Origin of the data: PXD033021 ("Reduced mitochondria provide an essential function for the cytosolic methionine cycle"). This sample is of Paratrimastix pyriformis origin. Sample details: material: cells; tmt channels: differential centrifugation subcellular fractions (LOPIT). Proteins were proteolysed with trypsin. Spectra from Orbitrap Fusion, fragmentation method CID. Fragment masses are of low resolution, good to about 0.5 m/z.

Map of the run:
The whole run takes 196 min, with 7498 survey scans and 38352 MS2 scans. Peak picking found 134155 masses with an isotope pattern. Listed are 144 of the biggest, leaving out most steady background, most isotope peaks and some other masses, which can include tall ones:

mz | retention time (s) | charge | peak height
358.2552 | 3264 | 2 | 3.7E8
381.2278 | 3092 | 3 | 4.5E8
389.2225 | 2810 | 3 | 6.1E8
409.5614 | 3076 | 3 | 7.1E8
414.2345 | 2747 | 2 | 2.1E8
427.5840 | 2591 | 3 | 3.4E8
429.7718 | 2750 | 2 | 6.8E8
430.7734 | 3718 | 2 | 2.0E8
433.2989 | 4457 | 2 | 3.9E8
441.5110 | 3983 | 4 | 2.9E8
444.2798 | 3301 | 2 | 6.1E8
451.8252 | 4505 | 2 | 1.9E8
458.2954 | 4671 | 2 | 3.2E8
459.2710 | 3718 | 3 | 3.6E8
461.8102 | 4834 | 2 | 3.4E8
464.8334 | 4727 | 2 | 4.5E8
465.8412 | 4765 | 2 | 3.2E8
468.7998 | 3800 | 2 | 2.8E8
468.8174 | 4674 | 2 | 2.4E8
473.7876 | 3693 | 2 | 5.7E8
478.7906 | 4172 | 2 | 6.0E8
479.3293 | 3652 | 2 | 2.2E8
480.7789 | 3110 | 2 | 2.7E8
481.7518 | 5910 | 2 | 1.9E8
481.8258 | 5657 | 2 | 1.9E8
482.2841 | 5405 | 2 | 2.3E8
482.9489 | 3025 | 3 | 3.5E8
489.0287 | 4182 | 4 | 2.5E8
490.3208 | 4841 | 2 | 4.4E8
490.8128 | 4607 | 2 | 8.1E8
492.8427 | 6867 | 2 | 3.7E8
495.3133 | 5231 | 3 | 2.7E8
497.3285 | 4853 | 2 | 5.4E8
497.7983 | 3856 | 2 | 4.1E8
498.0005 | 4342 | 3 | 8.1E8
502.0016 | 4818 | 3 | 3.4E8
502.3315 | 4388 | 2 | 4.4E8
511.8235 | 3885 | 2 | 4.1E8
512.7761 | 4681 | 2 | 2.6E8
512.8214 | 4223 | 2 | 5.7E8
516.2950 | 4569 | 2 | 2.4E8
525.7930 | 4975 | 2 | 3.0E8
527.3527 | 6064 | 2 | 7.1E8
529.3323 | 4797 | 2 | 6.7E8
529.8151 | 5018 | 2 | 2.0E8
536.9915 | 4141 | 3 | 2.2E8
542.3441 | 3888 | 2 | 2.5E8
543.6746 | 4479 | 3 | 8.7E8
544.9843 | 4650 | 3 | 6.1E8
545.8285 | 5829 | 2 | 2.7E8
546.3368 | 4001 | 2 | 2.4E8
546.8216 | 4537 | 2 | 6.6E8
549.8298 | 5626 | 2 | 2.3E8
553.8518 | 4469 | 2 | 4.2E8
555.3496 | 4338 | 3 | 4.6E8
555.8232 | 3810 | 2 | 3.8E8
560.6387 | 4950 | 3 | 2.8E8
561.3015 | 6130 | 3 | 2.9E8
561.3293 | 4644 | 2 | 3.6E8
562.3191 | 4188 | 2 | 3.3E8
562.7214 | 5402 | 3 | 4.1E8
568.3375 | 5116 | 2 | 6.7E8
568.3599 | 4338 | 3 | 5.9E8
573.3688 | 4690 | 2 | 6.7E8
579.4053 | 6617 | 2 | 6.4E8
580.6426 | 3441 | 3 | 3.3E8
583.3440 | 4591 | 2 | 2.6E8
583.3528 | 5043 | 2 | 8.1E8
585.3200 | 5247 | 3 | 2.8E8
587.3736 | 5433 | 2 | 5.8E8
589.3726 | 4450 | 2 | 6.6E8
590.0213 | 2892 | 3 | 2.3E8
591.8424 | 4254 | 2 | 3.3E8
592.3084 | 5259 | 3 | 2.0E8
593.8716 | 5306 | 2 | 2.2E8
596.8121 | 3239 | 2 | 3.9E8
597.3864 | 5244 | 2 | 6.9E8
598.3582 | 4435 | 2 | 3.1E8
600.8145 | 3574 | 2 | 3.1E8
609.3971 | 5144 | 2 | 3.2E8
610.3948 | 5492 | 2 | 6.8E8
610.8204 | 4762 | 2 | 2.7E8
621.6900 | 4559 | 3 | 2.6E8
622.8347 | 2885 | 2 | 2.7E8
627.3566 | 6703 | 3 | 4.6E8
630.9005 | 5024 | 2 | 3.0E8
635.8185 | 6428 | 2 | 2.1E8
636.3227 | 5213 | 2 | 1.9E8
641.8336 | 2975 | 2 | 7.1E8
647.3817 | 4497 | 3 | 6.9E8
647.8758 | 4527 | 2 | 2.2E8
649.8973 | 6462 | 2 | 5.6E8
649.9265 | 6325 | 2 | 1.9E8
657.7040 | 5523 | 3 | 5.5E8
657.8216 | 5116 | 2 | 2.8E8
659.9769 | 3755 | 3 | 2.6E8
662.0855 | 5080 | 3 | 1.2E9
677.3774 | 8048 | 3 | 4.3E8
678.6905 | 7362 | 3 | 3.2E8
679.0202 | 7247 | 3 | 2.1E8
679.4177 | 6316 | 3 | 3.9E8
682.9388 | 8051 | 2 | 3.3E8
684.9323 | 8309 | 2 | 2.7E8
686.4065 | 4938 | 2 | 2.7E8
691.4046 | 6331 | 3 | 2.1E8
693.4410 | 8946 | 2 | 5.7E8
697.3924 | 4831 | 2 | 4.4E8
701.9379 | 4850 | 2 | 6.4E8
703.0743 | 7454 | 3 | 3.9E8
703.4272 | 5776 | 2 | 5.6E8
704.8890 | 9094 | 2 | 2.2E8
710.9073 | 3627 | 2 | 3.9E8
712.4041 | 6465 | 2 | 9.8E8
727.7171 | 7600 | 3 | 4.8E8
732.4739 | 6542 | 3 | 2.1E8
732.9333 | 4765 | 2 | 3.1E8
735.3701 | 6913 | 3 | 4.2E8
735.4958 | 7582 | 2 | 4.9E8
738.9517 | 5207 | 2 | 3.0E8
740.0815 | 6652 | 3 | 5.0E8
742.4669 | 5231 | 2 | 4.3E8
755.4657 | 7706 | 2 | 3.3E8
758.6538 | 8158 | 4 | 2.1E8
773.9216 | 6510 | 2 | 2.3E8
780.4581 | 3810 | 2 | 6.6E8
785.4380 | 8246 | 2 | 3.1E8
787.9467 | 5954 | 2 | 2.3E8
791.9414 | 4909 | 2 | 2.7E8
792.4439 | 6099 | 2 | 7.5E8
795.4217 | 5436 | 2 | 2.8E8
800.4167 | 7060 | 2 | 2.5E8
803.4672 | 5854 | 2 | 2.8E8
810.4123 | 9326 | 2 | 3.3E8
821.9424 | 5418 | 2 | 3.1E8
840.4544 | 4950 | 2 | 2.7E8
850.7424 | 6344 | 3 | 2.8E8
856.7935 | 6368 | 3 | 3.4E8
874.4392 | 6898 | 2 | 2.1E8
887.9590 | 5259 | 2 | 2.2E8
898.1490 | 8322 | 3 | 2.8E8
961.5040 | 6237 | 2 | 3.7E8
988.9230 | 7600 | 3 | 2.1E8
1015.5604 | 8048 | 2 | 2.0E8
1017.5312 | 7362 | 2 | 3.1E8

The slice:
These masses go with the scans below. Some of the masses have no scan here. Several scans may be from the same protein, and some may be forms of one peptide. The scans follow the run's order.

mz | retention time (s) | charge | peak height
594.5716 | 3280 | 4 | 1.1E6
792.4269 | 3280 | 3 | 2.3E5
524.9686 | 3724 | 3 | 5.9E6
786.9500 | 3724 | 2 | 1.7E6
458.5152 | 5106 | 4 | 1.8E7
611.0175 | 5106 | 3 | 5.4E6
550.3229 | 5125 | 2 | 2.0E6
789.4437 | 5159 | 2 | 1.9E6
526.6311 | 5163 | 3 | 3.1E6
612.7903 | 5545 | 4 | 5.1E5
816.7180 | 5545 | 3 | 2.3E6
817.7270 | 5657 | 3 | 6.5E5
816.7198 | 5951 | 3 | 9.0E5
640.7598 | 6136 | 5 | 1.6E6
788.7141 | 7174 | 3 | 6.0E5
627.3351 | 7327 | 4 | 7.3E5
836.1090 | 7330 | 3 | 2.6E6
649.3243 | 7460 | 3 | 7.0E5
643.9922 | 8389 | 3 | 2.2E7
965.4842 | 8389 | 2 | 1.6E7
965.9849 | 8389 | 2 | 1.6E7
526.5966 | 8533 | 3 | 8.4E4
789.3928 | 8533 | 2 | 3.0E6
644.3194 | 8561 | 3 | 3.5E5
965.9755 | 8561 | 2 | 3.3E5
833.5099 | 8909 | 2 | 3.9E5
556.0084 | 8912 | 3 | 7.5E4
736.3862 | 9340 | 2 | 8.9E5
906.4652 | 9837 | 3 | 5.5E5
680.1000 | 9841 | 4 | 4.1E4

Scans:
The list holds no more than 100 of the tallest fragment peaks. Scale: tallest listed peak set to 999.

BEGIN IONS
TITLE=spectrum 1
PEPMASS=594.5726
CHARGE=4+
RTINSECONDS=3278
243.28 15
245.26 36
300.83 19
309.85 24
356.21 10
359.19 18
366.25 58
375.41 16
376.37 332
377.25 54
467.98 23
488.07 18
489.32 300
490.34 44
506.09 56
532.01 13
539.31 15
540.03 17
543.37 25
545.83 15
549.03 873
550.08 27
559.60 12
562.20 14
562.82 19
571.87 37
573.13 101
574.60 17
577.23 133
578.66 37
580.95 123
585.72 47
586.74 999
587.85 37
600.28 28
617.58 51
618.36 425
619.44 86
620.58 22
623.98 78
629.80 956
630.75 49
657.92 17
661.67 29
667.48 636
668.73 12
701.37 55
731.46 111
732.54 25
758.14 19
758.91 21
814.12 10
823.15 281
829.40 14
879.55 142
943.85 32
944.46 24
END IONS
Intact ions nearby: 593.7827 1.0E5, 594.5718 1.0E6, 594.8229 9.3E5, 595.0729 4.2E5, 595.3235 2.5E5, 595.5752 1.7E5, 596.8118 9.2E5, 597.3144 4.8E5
Peak labels:
586.74 → b13^3+
629.80 → b14^3+
549.03 → b12^3+
667.48 → b15^3+
618.36 → y3
376.37 → y1
489.32 → y2
823.15 → b12^2+
879.55 → b13^2+
731.46 → y4
619.44 → y3 iso1
366.25 → y4^2+
701.37 → b10^2+
377.25 → y1 iso1
490.34 → y2 iso1
245.26 → y2^2+
943.85 → b14^2+
732.54 → y4 iso1
Assignment: [TMT6plex]-RLHHEC[Carbamidomethyl]GPGQNEIELK[TMT6plex] [0.95]

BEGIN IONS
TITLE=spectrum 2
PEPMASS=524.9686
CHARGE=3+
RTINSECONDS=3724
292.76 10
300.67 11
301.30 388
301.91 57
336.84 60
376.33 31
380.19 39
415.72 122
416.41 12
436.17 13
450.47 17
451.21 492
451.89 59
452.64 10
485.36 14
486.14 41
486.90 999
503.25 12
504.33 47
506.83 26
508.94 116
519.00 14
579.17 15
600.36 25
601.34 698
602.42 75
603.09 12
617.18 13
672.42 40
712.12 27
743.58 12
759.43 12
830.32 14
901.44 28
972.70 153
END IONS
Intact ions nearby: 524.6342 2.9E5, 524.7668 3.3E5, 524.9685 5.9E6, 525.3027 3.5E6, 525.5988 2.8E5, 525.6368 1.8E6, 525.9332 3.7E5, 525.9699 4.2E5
Peak labels:
486.90 → b9^2+
601.34 → y3
451.21 → b8^2+
301.30 → y3^2+
972.70 → b9
415.72 → b7^2+
602.42 → y3 iso1
336.84 → y4^2+
504.33 → y2
672.42 → y4
380.19 → b6^2+
376.33 → y1
901.44 → b8
759.43 → b6
Assignment: [TMT6plex]-QAAMAGAAAPQK[TMT6plex] [0.99]

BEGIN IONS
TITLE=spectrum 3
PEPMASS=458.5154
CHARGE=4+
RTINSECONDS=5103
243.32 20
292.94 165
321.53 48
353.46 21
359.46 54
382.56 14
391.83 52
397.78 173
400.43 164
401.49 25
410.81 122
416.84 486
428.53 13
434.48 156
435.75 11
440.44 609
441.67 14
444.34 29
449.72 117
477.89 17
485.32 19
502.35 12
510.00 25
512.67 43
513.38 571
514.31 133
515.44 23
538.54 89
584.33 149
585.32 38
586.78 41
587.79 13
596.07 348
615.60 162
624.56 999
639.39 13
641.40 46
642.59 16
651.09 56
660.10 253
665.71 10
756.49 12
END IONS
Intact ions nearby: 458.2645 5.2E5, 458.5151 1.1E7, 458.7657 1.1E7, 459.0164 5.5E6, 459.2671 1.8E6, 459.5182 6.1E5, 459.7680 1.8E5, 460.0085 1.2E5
Peak labels:
624.56 → y11^2+
440.44 → y12^3+
513.38 → b3
416.84 → y11^3+
596.07 → y10^2+
660.10 → y12^2+
397.78 → y10^3+
292.94 → b4^2+
400.43 → b2
615.60 → y11-18^2+
584.33 → b4
514.31 → b3 iso1
538.54 → y9^2+
359.46 → y9^3+
641.40 → b5
586.78 → y10-18^2+
585.32 → b4 iso1
510.00 → y8^2+
401.49 → b2 iso1
642.59 → b5 iso1
Assignment: [TMT6plex]-LGIAGN[Deamidated]GLHEHTILR [0.95]

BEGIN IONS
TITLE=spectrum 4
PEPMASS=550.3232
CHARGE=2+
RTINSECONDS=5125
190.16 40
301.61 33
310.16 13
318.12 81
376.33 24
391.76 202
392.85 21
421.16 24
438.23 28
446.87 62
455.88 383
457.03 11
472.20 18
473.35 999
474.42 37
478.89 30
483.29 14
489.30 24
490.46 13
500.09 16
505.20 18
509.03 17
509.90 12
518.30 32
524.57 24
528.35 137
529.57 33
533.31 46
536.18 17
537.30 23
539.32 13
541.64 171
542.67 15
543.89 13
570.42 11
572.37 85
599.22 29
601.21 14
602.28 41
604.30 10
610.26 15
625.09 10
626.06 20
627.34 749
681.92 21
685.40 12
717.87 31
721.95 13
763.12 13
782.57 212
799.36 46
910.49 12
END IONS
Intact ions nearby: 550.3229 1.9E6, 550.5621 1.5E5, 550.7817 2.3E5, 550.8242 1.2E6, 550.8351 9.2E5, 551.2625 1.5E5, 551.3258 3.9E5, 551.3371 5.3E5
Peak labels:
473.35 → y2
627.34 → b5
455.88 → y6^2+
782.57 → y5
391.76 → y5^2+
541.64 → parent-18^2+
528.35 → b4
572.37 → y3
318.12 → b2
190.16 → b1
474.42 → y2 iso1
376.33 → y1
Assignment: [Acetyl]-M[Oxidation]QPIVPK[TMT6plex] [0.99]

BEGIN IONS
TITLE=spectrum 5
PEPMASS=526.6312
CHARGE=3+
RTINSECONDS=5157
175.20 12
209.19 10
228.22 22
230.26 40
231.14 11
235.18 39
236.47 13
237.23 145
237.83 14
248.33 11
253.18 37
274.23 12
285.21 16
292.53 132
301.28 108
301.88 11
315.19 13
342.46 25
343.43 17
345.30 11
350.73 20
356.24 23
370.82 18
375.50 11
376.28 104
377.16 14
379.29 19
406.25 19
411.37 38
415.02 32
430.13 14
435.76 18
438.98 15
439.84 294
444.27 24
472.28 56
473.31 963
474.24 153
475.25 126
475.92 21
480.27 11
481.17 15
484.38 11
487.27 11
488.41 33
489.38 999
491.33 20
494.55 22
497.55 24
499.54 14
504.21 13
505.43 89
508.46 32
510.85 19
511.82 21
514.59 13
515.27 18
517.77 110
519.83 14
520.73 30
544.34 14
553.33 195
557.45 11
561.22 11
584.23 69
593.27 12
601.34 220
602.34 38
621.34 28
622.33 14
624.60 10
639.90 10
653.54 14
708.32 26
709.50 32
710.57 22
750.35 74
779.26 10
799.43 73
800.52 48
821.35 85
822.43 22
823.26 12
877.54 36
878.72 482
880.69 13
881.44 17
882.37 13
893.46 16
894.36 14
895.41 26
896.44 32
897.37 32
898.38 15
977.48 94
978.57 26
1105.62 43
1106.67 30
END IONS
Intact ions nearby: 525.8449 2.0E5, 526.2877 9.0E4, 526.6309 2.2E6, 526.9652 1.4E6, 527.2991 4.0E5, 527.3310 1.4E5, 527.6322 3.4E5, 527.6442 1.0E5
Peak labels:
489.38 → b7^2+
473.31 → y2
439.84 → b6^2+
601.34 → y3
553.33 → b8^2+
474.24 → y2 iso1
237.23 → y2^2+
301.28 → y3^2+
376.28 → y1
977.48 → b7
821.35 → b5
750.35 → b4
1105.62 → b8
602.34 → y3 iso1
411.37 → b5^2+
1106.67 → b8 iso1
621.34 → b3
978.57 → b7 iso1
822.43 → b5 iso1
350.73 → y4^2+
622.33 → b3 iso1
Assignment: [TMT6plex]-M[Oxidation]MLEAGVQPK[TMT6plex] [0.85]; else [TMT6plex]-MM[Oxidation]LEAGVQPK[TMT6plex] [0.15]

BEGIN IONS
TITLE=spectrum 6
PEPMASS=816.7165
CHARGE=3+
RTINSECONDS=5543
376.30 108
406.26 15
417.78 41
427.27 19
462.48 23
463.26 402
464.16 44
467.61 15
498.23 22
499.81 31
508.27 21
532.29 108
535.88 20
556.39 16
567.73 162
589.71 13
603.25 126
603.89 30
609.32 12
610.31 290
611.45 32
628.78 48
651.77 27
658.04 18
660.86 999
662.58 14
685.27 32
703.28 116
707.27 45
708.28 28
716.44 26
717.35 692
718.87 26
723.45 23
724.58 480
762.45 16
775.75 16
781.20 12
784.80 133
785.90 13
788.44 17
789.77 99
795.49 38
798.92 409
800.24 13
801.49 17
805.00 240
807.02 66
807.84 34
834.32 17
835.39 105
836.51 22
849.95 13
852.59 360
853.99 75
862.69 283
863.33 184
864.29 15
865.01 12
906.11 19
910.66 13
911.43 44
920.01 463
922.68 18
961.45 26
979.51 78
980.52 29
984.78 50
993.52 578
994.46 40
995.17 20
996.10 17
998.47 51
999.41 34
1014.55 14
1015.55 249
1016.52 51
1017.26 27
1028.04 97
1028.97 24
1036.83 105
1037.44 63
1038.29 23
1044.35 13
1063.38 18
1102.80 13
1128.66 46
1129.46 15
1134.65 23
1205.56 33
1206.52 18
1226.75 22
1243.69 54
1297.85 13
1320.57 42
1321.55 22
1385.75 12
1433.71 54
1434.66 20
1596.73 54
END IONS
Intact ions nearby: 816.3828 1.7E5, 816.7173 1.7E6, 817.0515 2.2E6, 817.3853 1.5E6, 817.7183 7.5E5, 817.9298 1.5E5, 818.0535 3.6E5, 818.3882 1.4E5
Peak labels:
660.86 → b9^2+
717.35 → b10^2+
993.52 → b14^2+
724.58 → y4
920.01 → b13^2+
798.92 → b11^2+
463.26 → y2
852.59 → y5
610.31 → y3
862.69 → b12^2+
1015.55 → y6
567.73 → b7^2+
603.25 → b8^2+
376.30 → y1
532.29 → b6^2+
835.39 → y5-17
1036.83 → b15^2+
789.77 → b11-18^2+
1028.04 → b15-18^2+
1433.71 → b10
1596.73 → b11
1243.69 → y8
1016.52 → y6 iso1
998.47 → y6-17
1128.66 → y7
464.16 → y2 iso1
1320.57 → b9
999.41 → y6-17 iso1
1205.56 → b8
611.45 → y3 iso1
1134.65 → b7
498.23 → b2
1321.55 → b9 iso1
836.51 → y5-17 iso1
508.27 → y6^2+
1434.66 → b10 iso1
1206.52 → b8 iso1
Assignment: [TMT6plex]-MHC[Carbamidomethyl]M[Oxidation]EEAADLYQNFSK[TMT6plex] [0.98]

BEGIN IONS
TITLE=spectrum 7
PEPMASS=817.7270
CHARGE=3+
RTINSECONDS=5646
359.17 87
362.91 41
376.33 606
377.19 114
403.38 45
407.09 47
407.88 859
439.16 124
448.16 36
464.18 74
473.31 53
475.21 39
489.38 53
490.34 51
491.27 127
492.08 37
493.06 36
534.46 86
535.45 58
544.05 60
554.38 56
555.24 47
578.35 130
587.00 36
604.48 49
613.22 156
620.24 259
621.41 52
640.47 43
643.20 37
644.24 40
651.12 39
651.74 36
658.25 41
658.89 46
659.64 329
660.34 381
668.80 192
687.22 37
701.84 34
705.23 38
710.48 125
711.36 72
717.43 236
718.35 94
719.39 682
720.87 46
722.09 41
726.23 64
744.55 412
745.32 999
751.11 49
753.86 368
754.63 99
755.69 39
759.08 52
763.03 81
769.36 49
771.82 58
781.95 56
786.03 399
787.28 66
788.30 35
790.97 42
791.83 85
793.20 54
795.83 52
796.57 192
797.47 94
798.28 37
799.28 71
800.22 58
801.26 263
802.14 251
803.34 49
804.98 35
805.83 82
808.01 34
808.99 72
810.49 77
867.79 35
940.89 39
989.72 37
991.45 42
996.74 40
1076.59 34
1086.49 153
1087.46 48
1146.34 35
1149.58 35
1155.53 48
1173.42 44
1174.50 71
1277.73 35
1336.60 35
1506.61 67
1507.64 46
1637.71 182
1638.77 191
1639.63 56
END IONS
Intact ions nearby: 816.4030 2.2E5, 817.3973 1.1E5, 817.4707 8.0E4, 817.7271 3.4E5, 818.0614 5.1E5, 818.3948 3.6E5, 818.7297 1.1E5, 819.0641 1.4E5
Peak labels:
407.88 → y5^2+
376.33 → y1
753.86 → b12-18^2+
659.64 → b10-18^2+
620.24 → y3
717.43 → y4
668.80 → b10^2+
1638.77 → b13 iso1
1637.71 → b13
1086.49 → b8
578.35 → b9-18^2+
491.27 → y2
710.48 → b11-18^2+ or y11-17^2+
377.19 → y1 iso1
718.35 → y4 iso1
359.17 → y4^2+ or y1-17
763.03 → b12^2+
799.28 → b5
1506.61 → b12-18
473.31 → y2-18
489.38 → b3
621.41 → y3 iso1
1155.53 → b9-18
1087.46 → b8 iso1
1507.64 → b12-18 iso1
1173.42 → b9
492.08 → y2 iso1
1336.60 → b10
Assignment: [TMT6plex]-DGSYM[Oxidation]DTASYTSLPPEDK[TMT6plex] [0.99]

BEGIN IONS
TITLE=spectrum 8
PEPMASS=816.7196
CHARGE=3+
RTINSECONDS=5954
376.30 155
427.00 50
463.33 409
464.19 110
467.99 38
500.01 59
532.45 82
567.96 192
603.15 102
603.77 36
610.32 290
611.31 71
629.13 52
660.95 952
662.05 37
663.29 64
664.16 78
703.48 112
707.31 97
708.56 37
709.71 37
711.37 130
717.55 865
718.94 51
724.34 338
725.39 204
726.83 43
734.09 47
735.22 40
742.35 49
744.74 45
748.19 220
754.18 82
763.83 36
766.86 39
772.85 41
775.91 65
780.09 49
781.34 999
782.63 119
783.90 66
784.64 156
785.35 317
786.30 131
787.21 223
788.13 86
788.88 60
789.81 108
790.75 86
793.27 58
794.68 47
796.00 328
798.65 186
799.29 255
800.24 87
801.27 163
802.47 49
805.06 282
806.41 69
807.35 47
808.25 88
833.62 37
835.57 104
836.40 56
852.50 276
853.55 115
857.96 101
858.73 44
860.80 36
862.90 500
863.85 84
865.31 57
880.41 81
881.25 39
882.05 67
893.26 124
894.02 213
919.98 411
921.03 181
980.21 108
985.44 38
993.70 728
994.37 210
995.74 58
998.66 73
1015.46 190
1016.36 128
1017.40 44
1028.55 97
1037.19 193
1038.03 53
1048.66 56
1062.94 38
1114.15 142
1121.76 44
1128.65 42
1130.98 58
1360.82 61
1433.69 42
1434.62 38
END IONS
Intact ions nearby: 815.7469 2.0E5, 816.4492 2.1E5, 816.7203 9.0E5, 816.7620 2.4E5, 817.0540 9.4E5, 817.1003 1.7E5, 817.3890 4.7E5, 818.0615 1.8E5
Same precursor as scan 6, but 7 min later. A modification may sit on another residue here, which would move the fragments between the two sites. The peaks in common include scan 6's b15^2+, y1, y2, y3, y4, y5, y6 and y7.
Peak labels:
660.95 → b9^2+
717.55 → b10^2+
993.70 → b14^2+
862.90 → b12^2+
919.98 → b13^2+
463.33 → y2
724.34 → y4
610.32 → y3
852.50 → y5
799.29 → b11^2+
787.21 → b4-18
725.39 → y4 iso1
1037.19 → b15^2+
567.96 → b7^2+
1015.46 → y6
376.30 → y1
1016.36 → y6 iso1
853.55 → y5 iso1
464.19 → y2 iso1
789.81 → b11-18^2+
603.15 → b8^2+
707.31 → y4-17
788.13 → b4-18 iso1
532.45 → b6^2+
611.31 → y3 iso1
1128.65 → y7
1433.69 → b10
1434.62 → b10 iso1
Assignment: [TMT6plex]-M[Oxidation]HC[Carbamidomethyl]MEEAADLYQNFSK[TMT6plex] [0.55]; else [TMT6plex]-MHC[Carbamidomethyl]M[Oxidation]EEAADLYQNFSK[TMT6plex] [0.45]

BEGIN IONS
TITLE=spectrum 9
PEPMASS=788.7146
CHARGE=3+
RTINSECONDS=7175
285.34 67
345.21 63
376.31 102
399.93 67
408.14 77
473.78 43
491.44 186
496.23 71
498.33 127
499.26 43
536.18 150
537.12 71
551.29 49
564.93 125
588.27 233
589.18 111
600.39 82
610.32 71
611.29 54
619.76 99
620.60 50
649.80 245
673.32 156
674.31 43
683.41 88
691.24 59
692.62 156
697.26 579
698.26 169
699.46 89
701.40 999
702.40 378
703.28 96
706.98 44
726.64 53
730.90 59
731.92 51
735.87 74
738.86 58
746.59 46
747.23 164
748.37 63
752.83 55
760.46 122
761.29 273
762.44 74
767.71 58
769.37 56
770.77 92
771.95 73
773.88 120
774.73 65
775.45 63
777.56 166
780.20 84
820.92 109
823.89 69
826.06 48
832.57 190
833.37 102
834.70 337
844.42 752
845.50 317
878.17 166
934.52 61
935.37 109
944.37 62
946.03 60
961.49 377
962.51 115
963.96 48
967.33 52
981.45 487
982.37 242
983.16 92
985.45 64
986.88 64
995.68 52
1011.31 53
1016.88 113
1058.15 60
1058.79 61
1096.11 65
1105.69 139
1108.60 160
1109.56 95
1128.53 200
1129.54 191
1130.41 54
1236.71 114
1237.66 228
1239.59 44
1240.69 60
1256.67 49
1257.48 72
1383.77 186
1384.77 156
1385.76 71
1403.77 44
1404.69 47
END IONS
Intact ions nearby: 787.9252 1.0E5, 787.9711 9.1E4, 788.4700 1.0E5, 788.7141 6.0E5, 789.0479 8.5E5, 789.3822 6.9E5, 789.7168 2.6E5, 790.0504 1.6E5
Peak labels:
701.40 → b4
844.42 → y7
697.26 → y6
981.45 → y8
961.49 → b6
834.70 → b11^2+
845.50 → y7 iso1
761.29 → b10^2+
982.37 → y8 iso1
588.27 → b3
1128.53 → y9
832.57 → y13^2+
491.44 → y8^2+
1383.77 → b9
698.26 → y6 iso1
878.17 → b12^2+
1108.60 → b7
692.62 → b9^2+
1384.77 → b9 iso1
564.93 → y9^2+
962.51 → b6 iso1
1236.71 → b8
1016.88 → b14^2+
589.18 → b3 iso1
935.37 → b13^2+
619.76 → y10-18^2+
1109.56 → b7 iso1
683.41 → b4-18 or b9-18^2+
496.23 → y4
610.32 → y5
345.21 → b1
946.03 → y15^2+
1256.67 → y10
1404.69 → y11 iso1
1239.59 → y10-17
1403.77 → y11
Assignment: [TMT6plex]-DENIPYFQFHFSNYTGR [0.99]

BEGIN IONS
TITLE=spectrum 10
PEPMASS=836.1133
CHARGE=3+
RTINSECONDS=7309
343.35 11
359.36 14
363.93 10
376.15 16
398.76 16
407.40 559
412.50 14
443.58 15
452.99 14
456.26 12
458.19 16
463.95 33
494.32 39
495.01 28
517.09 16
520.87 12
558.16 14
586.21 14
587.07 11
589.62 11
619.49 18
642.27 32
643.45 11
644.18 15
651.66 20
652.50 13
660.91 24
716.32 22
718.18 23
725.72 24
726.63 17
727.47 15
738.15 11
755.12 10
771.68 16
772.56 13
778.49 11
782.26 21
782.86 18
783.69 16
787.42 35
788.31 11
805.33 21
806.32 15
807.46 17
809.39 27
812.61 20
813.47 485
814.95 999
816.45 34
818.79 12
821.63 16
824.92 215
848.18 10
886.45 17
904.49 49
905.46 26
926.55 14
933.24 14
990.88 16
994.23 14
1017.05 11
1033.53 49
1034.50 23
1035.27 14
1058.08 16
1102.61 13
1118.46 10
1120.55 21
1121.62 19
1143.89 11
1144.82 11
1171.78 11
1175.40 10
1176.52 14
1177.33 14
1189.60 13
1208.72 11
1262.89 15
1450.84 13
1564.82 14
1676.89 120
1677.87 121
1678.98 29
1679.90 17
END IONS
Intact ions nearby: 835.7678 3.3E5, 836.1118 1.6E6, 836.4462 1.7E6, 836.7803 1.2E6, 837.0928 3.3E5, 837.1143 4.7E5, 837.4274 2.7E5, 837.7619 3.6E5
Peak labels:
824.92 → b12-18^2+
494.32 → y6^2+
642.27 → b4
660.91 → y14^3+
643.45 → b4 iso1
Assignment: [TMT6plex]-LLADEM[Oxidation]NLVC[Carbamidomethyl]DFNPK[TMT6plex]PR [0.90]

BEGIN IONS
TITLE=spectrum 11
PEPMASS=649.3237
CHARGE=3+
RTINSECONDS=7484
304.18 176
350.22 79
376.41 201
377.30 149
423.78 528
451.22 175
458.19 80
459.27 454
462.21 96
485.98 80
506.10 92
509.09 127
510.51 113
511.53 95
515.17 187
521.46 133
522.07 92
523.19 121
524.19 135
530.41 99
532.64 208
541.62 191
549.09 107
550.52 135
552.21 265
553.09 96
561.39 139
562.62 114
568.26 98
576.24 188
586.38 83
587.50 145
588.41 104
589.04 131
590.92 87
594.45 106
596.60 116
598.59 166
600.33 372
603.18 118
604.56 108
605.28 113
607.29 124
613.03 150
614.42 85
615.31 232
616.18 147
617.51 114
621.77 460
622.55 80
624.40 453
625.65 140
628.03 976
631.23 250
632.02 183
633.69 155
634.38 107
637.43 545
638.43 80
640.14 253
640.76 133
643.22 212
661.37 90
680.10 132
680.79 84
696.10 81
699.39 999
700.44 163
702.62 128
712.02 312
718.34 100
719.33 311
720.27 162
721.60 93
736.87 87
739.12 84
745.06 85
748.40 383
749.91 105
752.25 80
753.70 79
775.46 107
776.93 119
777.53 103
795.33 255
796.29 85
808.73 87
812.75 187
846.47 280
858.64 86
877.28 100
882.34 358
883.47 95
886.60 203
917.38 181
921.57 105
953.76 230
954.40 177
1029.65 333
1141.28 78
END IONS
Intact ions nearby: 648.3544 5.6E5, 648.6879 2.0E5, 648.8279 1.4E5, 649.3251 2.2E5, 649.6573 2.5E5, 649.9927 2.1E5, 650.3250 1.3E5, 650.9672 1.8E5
Peak labels:
699.39 → b5
423.78 → b6^2+
459.27 → b7^2+
624.40 → y10^2+
748.40 → b12^2+
600.33 → b4
882.34 → y7
846.47 → b6
552.21 → y4
795.33 → y6
886.60 → b14^2+
576.24 → b9^2+
515.17 → y8^2+
304.18 → y2
451.22 → y3
700.44 → b5 iso1
553.09 → y4 iso1
883.47 → y7 iso1
745.06 → y13^2+
796.29 → y6 iso1
458.19 → b2
350.22 → b5^2+
Assignment: [TMT6plex]-DIAAVFAM[Oxidation]SDQTFER [0.99]

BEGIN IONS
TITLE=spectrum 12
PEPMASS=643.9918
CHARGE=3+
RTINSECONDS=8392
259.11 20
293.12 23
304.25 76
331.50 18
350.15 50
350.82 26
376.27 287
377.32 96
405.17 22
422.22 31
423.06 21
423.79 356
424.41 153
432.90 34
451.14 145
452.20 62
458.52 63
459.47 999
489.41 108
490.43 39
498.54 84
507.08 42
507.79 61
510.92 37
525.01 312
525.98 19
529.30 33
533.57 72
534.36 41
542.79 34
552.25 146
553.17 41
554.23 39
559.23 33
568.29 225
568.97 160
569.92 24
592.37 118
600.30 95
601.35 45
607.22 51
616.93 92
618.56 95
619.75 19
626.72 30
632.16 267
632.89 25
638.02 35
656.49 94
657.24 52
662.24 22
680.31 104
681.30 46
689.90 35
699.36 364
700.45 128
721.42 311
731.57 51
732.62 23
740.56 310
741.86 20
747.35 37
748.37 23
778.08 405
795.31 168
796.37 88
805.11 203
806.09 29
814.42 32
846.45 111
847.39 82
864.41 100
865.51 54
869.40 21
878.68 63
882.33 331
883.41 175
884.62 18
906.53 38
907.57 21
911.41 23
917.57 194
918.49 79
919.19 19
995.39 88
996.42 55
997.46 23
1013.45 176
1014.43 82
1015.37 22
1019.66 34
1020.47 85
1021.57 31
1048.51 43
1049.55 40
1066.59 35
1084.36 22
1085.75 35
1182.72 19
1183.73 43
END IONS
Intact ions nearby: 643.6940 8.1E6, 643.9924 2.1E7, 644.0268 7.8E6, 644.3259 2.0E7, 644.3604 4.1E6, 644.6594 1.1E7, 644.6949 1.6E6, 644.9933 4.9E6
Compared with scan 11, this peptide measures about 16.00 Da lighter. Recurring here: scan 11's b6, b6^2+, b7^2+, y2, y3, y4, y6 and y7. Shifted by that mass, divided by the ion's charge: scan 11's b9^2+ to 568.29, b12^2+ to 740.56.
Peak labels:
459.47 → b7^2+
699.36 → b5
423.79 → b6^2+
882.33 → y7
525.01 → b8^2+
740.56 → b12^2+
568.29 → b9^2+
805.11 → b13-18^2+
917.57 → b7
1013.45 → y8
883.41 → y7 iso1
795.31 → y6
552.25 → y4
451.14 → y3
700.45 → b5 iso1
846.45 → b6
680.31 → y5
600.30 → b4
796.37 → y6 iso1
995.39 → y8-18
1014.43 → y8 iso1
918.49 → b7 iso1
304.25 → y2
996.42 → y8-18 iso1
681.30 → y5 iso1
601.35 → b4 iso1
1048.51 → b8
553.17 → y4 iso1
542.79 → y9^2+
529.30 → b3
662.24 → y5-18
1084.36 → y9
Assignment: [TMT6plex]-DIAAVFAMSDQTFER [0.99]

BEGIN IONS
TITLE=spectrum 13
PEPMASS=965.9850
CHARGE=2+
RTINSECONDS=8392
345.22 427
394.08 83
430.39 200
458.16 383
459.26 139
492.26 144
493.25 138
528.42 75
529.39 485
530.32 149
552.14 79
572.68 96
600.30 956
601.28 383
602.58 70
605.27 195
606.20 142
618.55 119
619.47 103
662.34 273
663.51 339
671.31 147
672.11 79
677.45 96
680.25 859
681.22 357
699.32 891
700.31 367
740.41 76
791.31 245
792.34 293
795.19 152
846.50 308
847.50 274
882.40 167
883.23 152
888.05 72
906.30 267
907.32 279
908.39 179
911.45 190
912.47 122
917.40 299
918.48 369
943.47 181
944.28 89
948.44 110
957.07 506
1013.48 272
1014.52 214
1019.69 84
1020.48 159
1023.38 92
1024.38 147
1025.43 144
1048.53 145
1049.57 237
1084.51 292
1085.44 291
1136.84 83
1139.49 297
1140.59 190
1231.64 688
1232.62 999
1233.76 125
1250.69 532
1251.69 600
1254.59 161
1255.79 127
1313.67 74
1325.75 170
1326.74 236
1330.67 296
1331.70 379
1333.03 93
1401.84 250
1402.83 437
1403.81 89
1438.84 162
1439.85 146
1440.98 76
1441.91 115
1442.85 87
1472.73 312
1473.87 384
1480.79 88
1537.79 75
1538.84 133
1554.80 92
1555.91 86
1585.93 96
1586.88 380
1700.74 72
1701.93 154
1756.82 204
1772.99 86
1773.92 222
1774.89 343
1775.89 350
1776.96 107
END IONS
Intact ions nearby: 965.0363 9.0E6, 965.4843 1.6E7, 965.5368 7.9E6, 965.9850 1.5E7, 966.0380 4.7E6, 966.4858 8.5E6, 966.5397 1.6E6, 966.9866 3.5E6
Peak labels:
1232.62 → b10-18
600.30 → b4
699.32 → b5
680.25 → y5
1231.64 → y10
1250.69 → b10
529.39 → b3
345.22 → b1
601.28 → b4 iso1
458.16 → b2
700.31 → b5 iso1
681.22 → y5 iso1
1472.73 → y13
846.50 → b6
917.40 → b7
1330.67 → y11
1084.51 → y9
662.34 → y5-18
1013.48 → y8
1401.84 → y12
1014.52 → y8 iso1
430.39 → a2
882.40 → y7
795.19 → y6
530.32 → b3 iso1
671.31 → a5
1048.53 → b8
459.26 → b2 iso1
1233.76 → b10-18 iso1
1585.93 → y14
552.14 → y4
1313.67 → y11-17
Assignment: [TMT6plex]-DIAAVFAMSDQTFER at M+1 [0.99]

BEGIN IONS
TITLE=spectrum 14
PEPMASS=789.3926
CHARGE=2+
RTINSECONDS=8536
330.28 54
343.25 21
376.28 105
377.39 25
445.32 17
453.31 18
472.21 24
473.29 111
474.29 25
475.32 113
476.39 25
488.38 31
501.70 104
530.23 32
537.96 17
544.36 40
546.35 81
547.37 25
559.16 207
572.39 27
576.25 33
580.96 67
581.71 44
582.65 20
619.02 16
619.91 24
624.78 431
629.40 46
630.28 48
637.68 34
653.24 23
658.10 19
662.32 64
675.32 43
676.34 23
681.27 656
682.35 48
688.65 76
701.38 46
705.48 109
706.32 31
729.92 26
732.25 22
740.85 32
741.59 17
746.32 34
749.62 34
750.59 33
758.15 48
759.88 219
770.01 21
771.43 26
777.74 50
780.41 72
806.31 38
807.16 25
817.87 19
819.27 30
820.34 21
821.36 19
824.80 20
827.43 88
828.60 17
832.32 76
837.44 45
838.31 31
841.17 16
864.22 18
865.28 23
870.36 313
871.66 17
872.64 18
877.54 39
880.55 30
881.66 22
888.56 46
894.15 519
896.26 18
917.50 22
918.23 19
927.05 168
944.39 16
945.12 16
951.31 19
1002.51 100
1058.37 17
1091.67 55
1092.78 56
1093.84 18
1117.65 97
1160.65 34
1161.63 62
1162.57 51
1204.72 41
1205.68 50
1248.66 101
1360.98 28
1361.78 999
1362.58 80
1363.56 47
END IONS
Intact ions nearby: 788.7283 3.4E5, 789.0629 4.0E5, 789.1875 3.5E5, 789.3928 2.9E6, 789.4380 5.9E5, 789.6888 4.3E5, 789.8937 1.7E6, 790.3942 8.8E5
Peak labels:
1361.78 → b11
559.16 → b3
1248.66 → b10
1002.51 → b8
1117.65 → b9
1362.58 → b11 iso1
832.32 → b6
330.28 → y3
630.28 → b4
701.38 → b5
877.54 → y8
746.32 → y7
576.25 → y5
488.38 → b2
Assignment: [TMT6plex]-EEAAAMGIDMLPT [0.99]

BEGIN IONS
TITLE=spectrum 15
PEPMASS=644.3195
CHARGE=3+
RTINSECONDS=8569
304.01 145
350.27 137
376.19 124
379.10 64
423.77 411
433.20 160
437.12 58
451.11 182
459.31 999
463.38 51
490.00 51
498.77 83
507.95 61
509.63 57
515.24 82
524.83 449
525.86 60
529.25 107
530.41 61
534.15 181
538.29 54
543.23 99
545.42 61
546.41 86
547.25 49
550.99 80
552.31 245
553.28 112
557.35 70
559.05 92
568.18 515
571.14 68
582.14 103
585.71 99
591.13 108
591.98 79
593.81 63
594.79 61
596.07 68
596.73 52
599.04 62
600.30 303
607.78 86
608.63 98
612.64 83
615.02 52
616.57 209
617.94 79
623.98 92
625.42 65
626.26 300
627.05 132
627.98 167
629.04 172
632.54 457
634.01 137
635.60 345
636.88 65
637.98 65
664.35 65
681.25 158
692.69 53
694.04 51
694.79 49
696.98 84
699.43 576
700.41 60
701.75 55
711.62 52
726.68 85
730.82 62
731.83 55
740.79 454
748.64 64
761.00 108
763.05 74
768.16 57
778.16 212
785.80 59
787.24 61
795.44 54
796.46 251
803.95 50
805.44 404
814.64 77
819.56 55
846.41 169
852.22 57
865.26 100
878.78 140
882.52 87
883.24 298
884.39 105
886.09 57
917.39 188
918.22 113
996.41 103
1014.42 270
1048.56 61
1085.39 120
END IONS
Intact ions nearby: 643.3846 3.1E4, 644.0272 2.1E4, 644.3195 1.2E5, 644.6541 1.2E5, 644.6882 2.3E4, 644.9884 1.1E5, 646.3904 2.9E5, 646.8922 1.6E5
Compared with scan 12, the neutral mass is about 0.98 Da heavier. Recurring here: that scan's b8, b8^2+, b9^2+, b12^2+, y2, y3, y4 and y9^2+.
Peak labels:
459.31 → b7^2+
699.43 → b5
568.18 → b9^2+
740.79 → b12^2+
524.83 → b8^2+
423.77 → b6^2+
805.44 → b13-18^2+
600.30 → b4
883.24 → y7
1014.42 → y8
796.46 → y6
552.31 → y4
917.39 → b7
451.11 → y3
534.15 → y4-18 or y9-18^2+
846.41 → b6
433.20 → y3-18 or y7-18^2+
681.25 → y5
304.01 → y2
878.78 → b14^2+
1085.39 → y9
918.22 → b7 iso1
553.28 → y4 iso1
529.25 → b3
884.39 → y7 iso1
543.23 → y9^2+
1048.56 → b8
700.41 → b5 iso1
701.75 → y12^2+
Assignment: [TMT6plex]-DIAAVFAMSDQ[Deamidated]TFER [0.98]

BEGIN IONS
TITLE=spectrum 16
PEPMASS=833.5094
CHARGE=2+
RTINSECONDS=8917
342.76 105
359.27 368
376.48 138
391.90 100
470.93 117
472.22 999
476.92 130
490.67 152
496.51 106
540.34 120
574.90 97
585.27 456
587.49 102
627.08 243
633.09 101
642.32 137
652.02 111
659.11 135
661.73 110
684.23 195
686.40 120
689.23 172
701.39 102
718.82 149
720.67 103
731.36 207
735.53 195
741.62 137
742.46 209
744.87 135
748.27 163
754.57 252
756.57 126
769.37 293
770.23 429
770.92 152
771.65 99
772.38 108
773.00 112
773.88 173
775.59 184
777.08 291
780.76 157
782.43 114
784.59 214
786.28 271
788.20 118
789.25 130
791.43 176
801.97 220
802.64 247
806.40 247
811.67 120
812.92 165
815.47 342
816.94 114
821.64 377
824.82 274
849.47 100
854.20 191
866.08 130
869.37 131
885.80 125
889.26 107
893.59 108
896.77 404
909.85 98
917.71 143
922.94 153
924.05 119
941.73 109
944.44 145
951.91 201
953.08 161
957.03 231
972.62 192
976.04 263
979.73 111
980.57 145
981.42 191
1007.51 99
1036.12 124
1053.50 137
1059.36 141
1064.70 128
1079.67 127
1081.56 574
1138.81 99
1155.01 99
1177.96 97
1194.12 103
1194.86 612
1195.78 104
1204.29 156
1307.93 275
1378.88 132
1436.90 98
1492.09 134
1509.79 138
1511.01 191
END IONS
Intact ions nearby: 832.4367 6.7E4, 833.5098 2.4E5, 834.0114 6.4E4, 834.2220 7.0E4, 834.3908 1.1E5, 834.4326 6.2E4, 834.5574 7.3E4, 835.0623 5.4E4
Peak labels:
472.22 → y4 or b2
1194.86 → y11
1081.56 → y10
585.27 → b3
770.23 → b5
896.77 → y8
359.27 → b1
1307.93 → y12
824.82 → parent-18^2+
742.46 → a5
980.57 → b7
642.32 → b4
1492.09 → b12
1378.88 → b11
1079.67 → b8
686.40 → y6
1195.78 → y11 iso1
587.49 → y5
849.47 → b6-18
Assignment: [TMT6plex]-ELLGQPLVDALIR [0.99]

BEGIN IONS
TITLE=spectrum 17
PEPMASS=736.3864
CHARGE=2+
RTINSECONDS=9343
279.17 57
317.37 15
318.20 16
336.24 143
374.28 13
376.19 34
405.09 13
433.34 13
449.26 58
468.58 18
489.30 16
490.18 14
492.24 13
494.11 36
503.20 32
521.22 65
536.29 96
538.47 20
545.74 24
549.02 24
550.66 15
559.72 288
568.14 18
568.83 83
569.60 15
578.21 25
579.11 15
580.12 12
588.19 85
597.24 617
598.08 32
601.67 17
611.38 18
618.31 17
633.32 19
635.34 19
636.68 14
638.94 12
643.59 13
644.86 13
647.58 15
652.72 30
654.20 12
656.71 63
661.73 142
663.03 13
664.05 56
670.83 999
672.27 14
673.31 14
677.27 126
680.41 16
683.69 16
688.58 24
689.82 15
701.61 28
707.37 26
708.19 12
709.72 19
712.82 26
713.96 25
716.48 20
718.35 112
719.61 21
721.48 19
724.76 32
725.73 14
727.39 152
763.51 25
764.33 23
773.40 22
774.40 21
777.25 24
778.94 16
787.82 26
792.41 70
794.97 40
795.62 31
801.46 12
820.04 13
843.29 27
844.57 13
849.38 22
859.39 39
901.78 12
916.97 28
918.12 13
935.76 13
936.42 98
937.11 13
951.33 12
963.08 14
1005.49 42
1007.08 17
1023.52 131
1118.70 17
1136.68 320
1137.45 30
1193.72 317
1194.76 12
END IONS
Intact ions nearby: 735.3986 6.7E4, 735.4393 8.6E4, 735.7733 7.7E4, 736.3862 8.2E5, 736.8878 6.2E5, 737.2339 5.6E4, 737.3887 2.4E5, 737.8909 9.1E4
Peak labels:
1136.68 → b10
1193.72 → b11
727.39 → parent-18^2+
336.24 → y3
1023.52 → b9
677.27 → b5
936.42 → b8
536.29 → y5
792.41 → b6
521.22 → b3
449.26 → y4
279.17 → y2
1005.49 → b9-18
503.20 → b3-18
578.21 → b4
849.38 → b7
1194.76 → b11 iso1
Assignment: [TMT6plex]-SGFGVDGSSIGFL [0.99]

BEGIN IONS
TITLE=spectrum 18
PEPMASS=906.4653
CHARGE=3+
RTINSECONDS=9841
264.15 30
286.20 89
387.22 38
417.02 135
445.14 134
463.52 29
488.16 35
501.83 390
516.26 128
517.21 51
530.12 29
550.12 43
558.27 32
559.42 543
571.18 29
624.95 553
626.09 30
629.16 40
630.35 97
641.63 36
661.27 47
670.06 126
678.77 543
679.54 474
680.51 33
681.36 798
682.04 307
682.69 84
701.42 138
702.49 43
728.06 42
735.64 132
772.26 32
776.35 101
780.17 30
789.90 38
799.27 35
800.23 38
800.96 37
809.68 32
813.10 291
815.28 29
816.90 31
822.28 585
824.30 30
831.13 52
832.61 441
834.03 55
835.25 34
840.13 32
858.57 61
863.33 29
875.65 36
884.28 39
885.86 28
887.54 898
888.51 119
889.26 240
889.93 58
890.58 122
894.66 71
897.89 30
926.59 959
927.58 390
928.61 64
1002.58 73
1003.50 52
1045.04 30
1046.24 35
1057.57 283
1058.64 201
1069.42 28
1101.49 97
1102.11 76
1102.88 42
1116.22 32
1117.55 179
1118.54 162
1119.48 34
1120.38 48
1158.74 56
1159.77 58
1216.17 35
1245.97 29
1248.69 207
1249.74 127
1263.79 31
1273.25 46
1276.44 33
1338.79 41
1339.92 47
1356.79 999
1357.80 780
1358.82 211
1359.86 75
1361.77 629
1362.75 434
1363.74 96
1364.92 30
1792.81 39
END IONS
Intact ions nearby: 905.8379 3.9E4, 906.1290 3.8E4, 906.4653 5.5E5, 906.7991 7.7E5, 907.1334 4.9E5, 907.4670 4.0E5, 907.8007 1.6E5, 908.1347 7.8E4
Compared with scan 14, this peptide measures about 1139.60 Da heavier. Recurring here: scan 14's b3, b5, b6, b8, b9, b10 and b11.
Peak labels:
1356.79 → y12
926.59 → y8
887.54 → b15-18^2+
681.36 → b11^2+
1357.80 → y12 iso1
1361.77 → b11
822.28 → b14-18^2+
624.95 → b10^2+
678.77 → y12^2+
559.42 → b3
832.61 → b6
1362.75 → b11 iso1
501.83 → b8^2+
927.58 → y8 iso1
1057.57 → y9
889.26 → b7
1248.69 → b10
1058.64 → y9 iso1
1117.55 → b9
701.42 → b5
417.02 → b6^2+
735.64 → y13^2+
516.26 → y4
1249.74 → b10 iso1
670.06 → y12-18^2+
1101.49 → b19^2+
630.35 → b4 or y11^2+
1002.58 → b8
858.57 → y15^2+
1158.74 → y10
1003.50 → b8 iso1
831.13 → b14^2+
517.21 → y4 iso1
702.49 → b5 iso1
1338.79 → y12-18
387.22 → y3
800.96 → y14^2+
Assignment: [TMT6plex]-EEAAAMGIDMLPTTMPEAIEVLR [0.99]

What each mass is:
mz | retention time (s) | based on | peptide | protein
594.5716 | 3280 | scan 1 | [TMT6plex]-RLHHEC[Carbamidomethyl]GPGQNEIELK[TMT6plex] | Glutamine synthetase (A0ABQ8UJ02)
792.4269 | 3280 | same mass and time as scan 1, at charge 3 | [TMT6plex]-RLHHEC[Carbamidomethyl]GPGQNEIELK[TMT6plex] | Glutamine synthetase (A0ABQ8UJ02)
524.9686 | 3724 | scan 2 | [TMT6plex]-QAAMAGAAAPQK[TMT6plex] | Glutamine synthetase (A0ABQ8UJ02)
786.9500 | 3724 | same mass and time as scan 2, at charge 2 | [TMT6plex]-QAAMAGAAAPQK[TMT6plex] | Glutamine synthetase (A0ABQ8UJ02)
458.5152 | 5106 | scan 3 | [TMT6plex]-LGIAGN[Deamidated]GLHEHTILR | Glutamine synthetase (A0ABQ8UJ02)
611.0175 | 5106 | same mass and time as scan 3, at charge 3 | [TMT6plex]-LGIAGN[Deamidated]GLHEHTILR | Glutamine synthetase (A0ABQ8UJ02)
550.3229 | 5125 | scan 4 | [Acetyl]-M[Oxidation]QPIVPK[TMT6plex] | Glutamine synthetase (A0ABQ8UJ02)
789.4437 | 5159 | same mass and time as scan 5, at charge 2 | [TMT6plex]-M[Oxidation]MLEAGVQPK[TMT6plex] (site uncertain) | Glutamine synthetase (A0ABQ8UJ02)
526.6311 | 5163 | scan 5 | [TMT6plex]-M[Oxidation]MLEAGVQPK[TMT6plex] (site uncertain) | Glutamine synthetase (A0ABQ8UJ02)
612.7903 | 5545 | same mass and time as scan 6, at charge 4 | [TMT6plex]-MHC[Carbamidomethyl]M[Oxidation]EEAADLYQNFSK[TMT6plex] | Glutamine synthetase (A0ABQ8UJ02)
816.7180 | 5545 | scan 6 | [TMT6plex]-MHC[Carbamidomethyl]M[Oxidation]EEAADLYQNFSK[TMT6plex] | Glutamine synthetase (A0ABQ8UJ02)
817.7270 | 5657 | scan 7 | [TMT6plex]-DGSYM[Oxidation]DTASYTSLPPEDK[TMT6plex] | Glutamine synthetase (A0ABQ8UJ02)
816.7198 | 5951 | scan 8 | [TMT6plex]-M[Oxidation]HC[Carbamidomethyl]MEEAADLYQNFSK[TMT6plex] (site uncertain) | Glutamine synthetase (A0ABQ8UJ02)
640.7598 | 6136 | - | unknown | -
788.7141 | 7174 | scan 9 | [TMT6plex]-DENIPYFQFHFSNYTGR | Glutamine synthetase (A0ABQ8UJ02)
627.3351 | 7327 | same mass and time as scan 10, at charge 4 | [TMT6plex]-LLADEM[Oxidation]NLVC[Carbamidomethyl]DFNPK[TMT6plex]PR | Glutamine synthetase (A0ABQ8UJ02)
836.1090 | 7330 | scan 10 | [TMT6plex]-LLADEM[Oxidation]NLVC[Carbamidomethyl]DFNPK[TMT6plex]PR | Glutamine synthetase (A0ABQ8UJ02)
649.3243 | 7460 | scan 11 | [TMT6plex]-DIAAVFAM[Oxidation]SDQTFER | Glutamine synthetase (A0ABQ8UJ02)
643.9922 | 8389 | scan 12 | [TMT6plex]-DIAAVFAMSDQTFER | Glutamine synthetase (A0ABQ8UJ02)
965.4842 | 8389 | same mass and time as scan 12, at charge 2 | [TMT6plex]-DIAAVFAMSDQTFER | Glutamine synthetase (A0ABQ8UJ02)
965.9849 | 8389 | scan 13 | [TMT6plex]-DIAAVFAMSDQTFER at M+1 | Glutamine synthetase (A0ABQ8UJ02)
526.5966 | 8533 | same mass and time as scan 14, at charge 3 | [TMT6plex]-EEAAAMGIDMLPT | Glutamine synthetase (A0ABQ8UJ02)
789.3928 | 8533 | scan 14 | [TMT6plex]-EEAAAMGIDMLPT | Glutamine synthetase (A0ABQ8UJ02)
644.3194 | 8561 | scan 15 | [TMT6plex]-DIAAVFAMSDQ[Deamidated]TFER | Glutamine synthetase (A0ABQ8UJ02)
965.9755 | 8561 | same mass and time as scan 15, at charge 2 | [TMT6plex]-DIAAVFAMSDQ[Deamidated]TFER | Glutamine synthetase (A0ABQ8UJ02)
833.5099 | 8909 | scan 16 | [TMT6plex]-ELLGQPLVDALIR | Glutamine synthetase (A0ABQ8UJ02)
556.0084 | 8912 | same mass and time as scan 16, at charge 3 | [TMT6plex]-ELLGQPLVDALIR | Glutamine synthetase (A0ABQ8UJ02)
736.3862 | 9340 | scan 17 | [TMT6plex]-SGFGVDGSSIGFL | Glutamine synthetase (A0ABQ8UJ02)
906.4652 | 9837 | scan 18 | [TMT6plex]-EEAAAMGIDMLPTTMPEAIEVLR | Glutamine synthetase (A0ABQ8UJ02)
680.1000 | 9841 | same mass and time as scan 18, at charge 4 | [TMT6plex]-EEAAAMGIDMLPTTMPEAIEVLR | Glutamine synthetase (A0ABQ8UJ02)

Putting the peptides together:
- Scans 1, 2, 3, 4, 5, 6, 7, 8, 9, 10, 11, 12, 13, 14, 15, 16, 17 and 18: 14 peptides of Glutamine synthetase (PAPYR_6825, A0ABQ8UJ02). These scans cover residues 1-7, 23-68, 145-162, 173-198, 218-249, 281-295, 379-401, 408-420 and 423-434 of its 435 residues.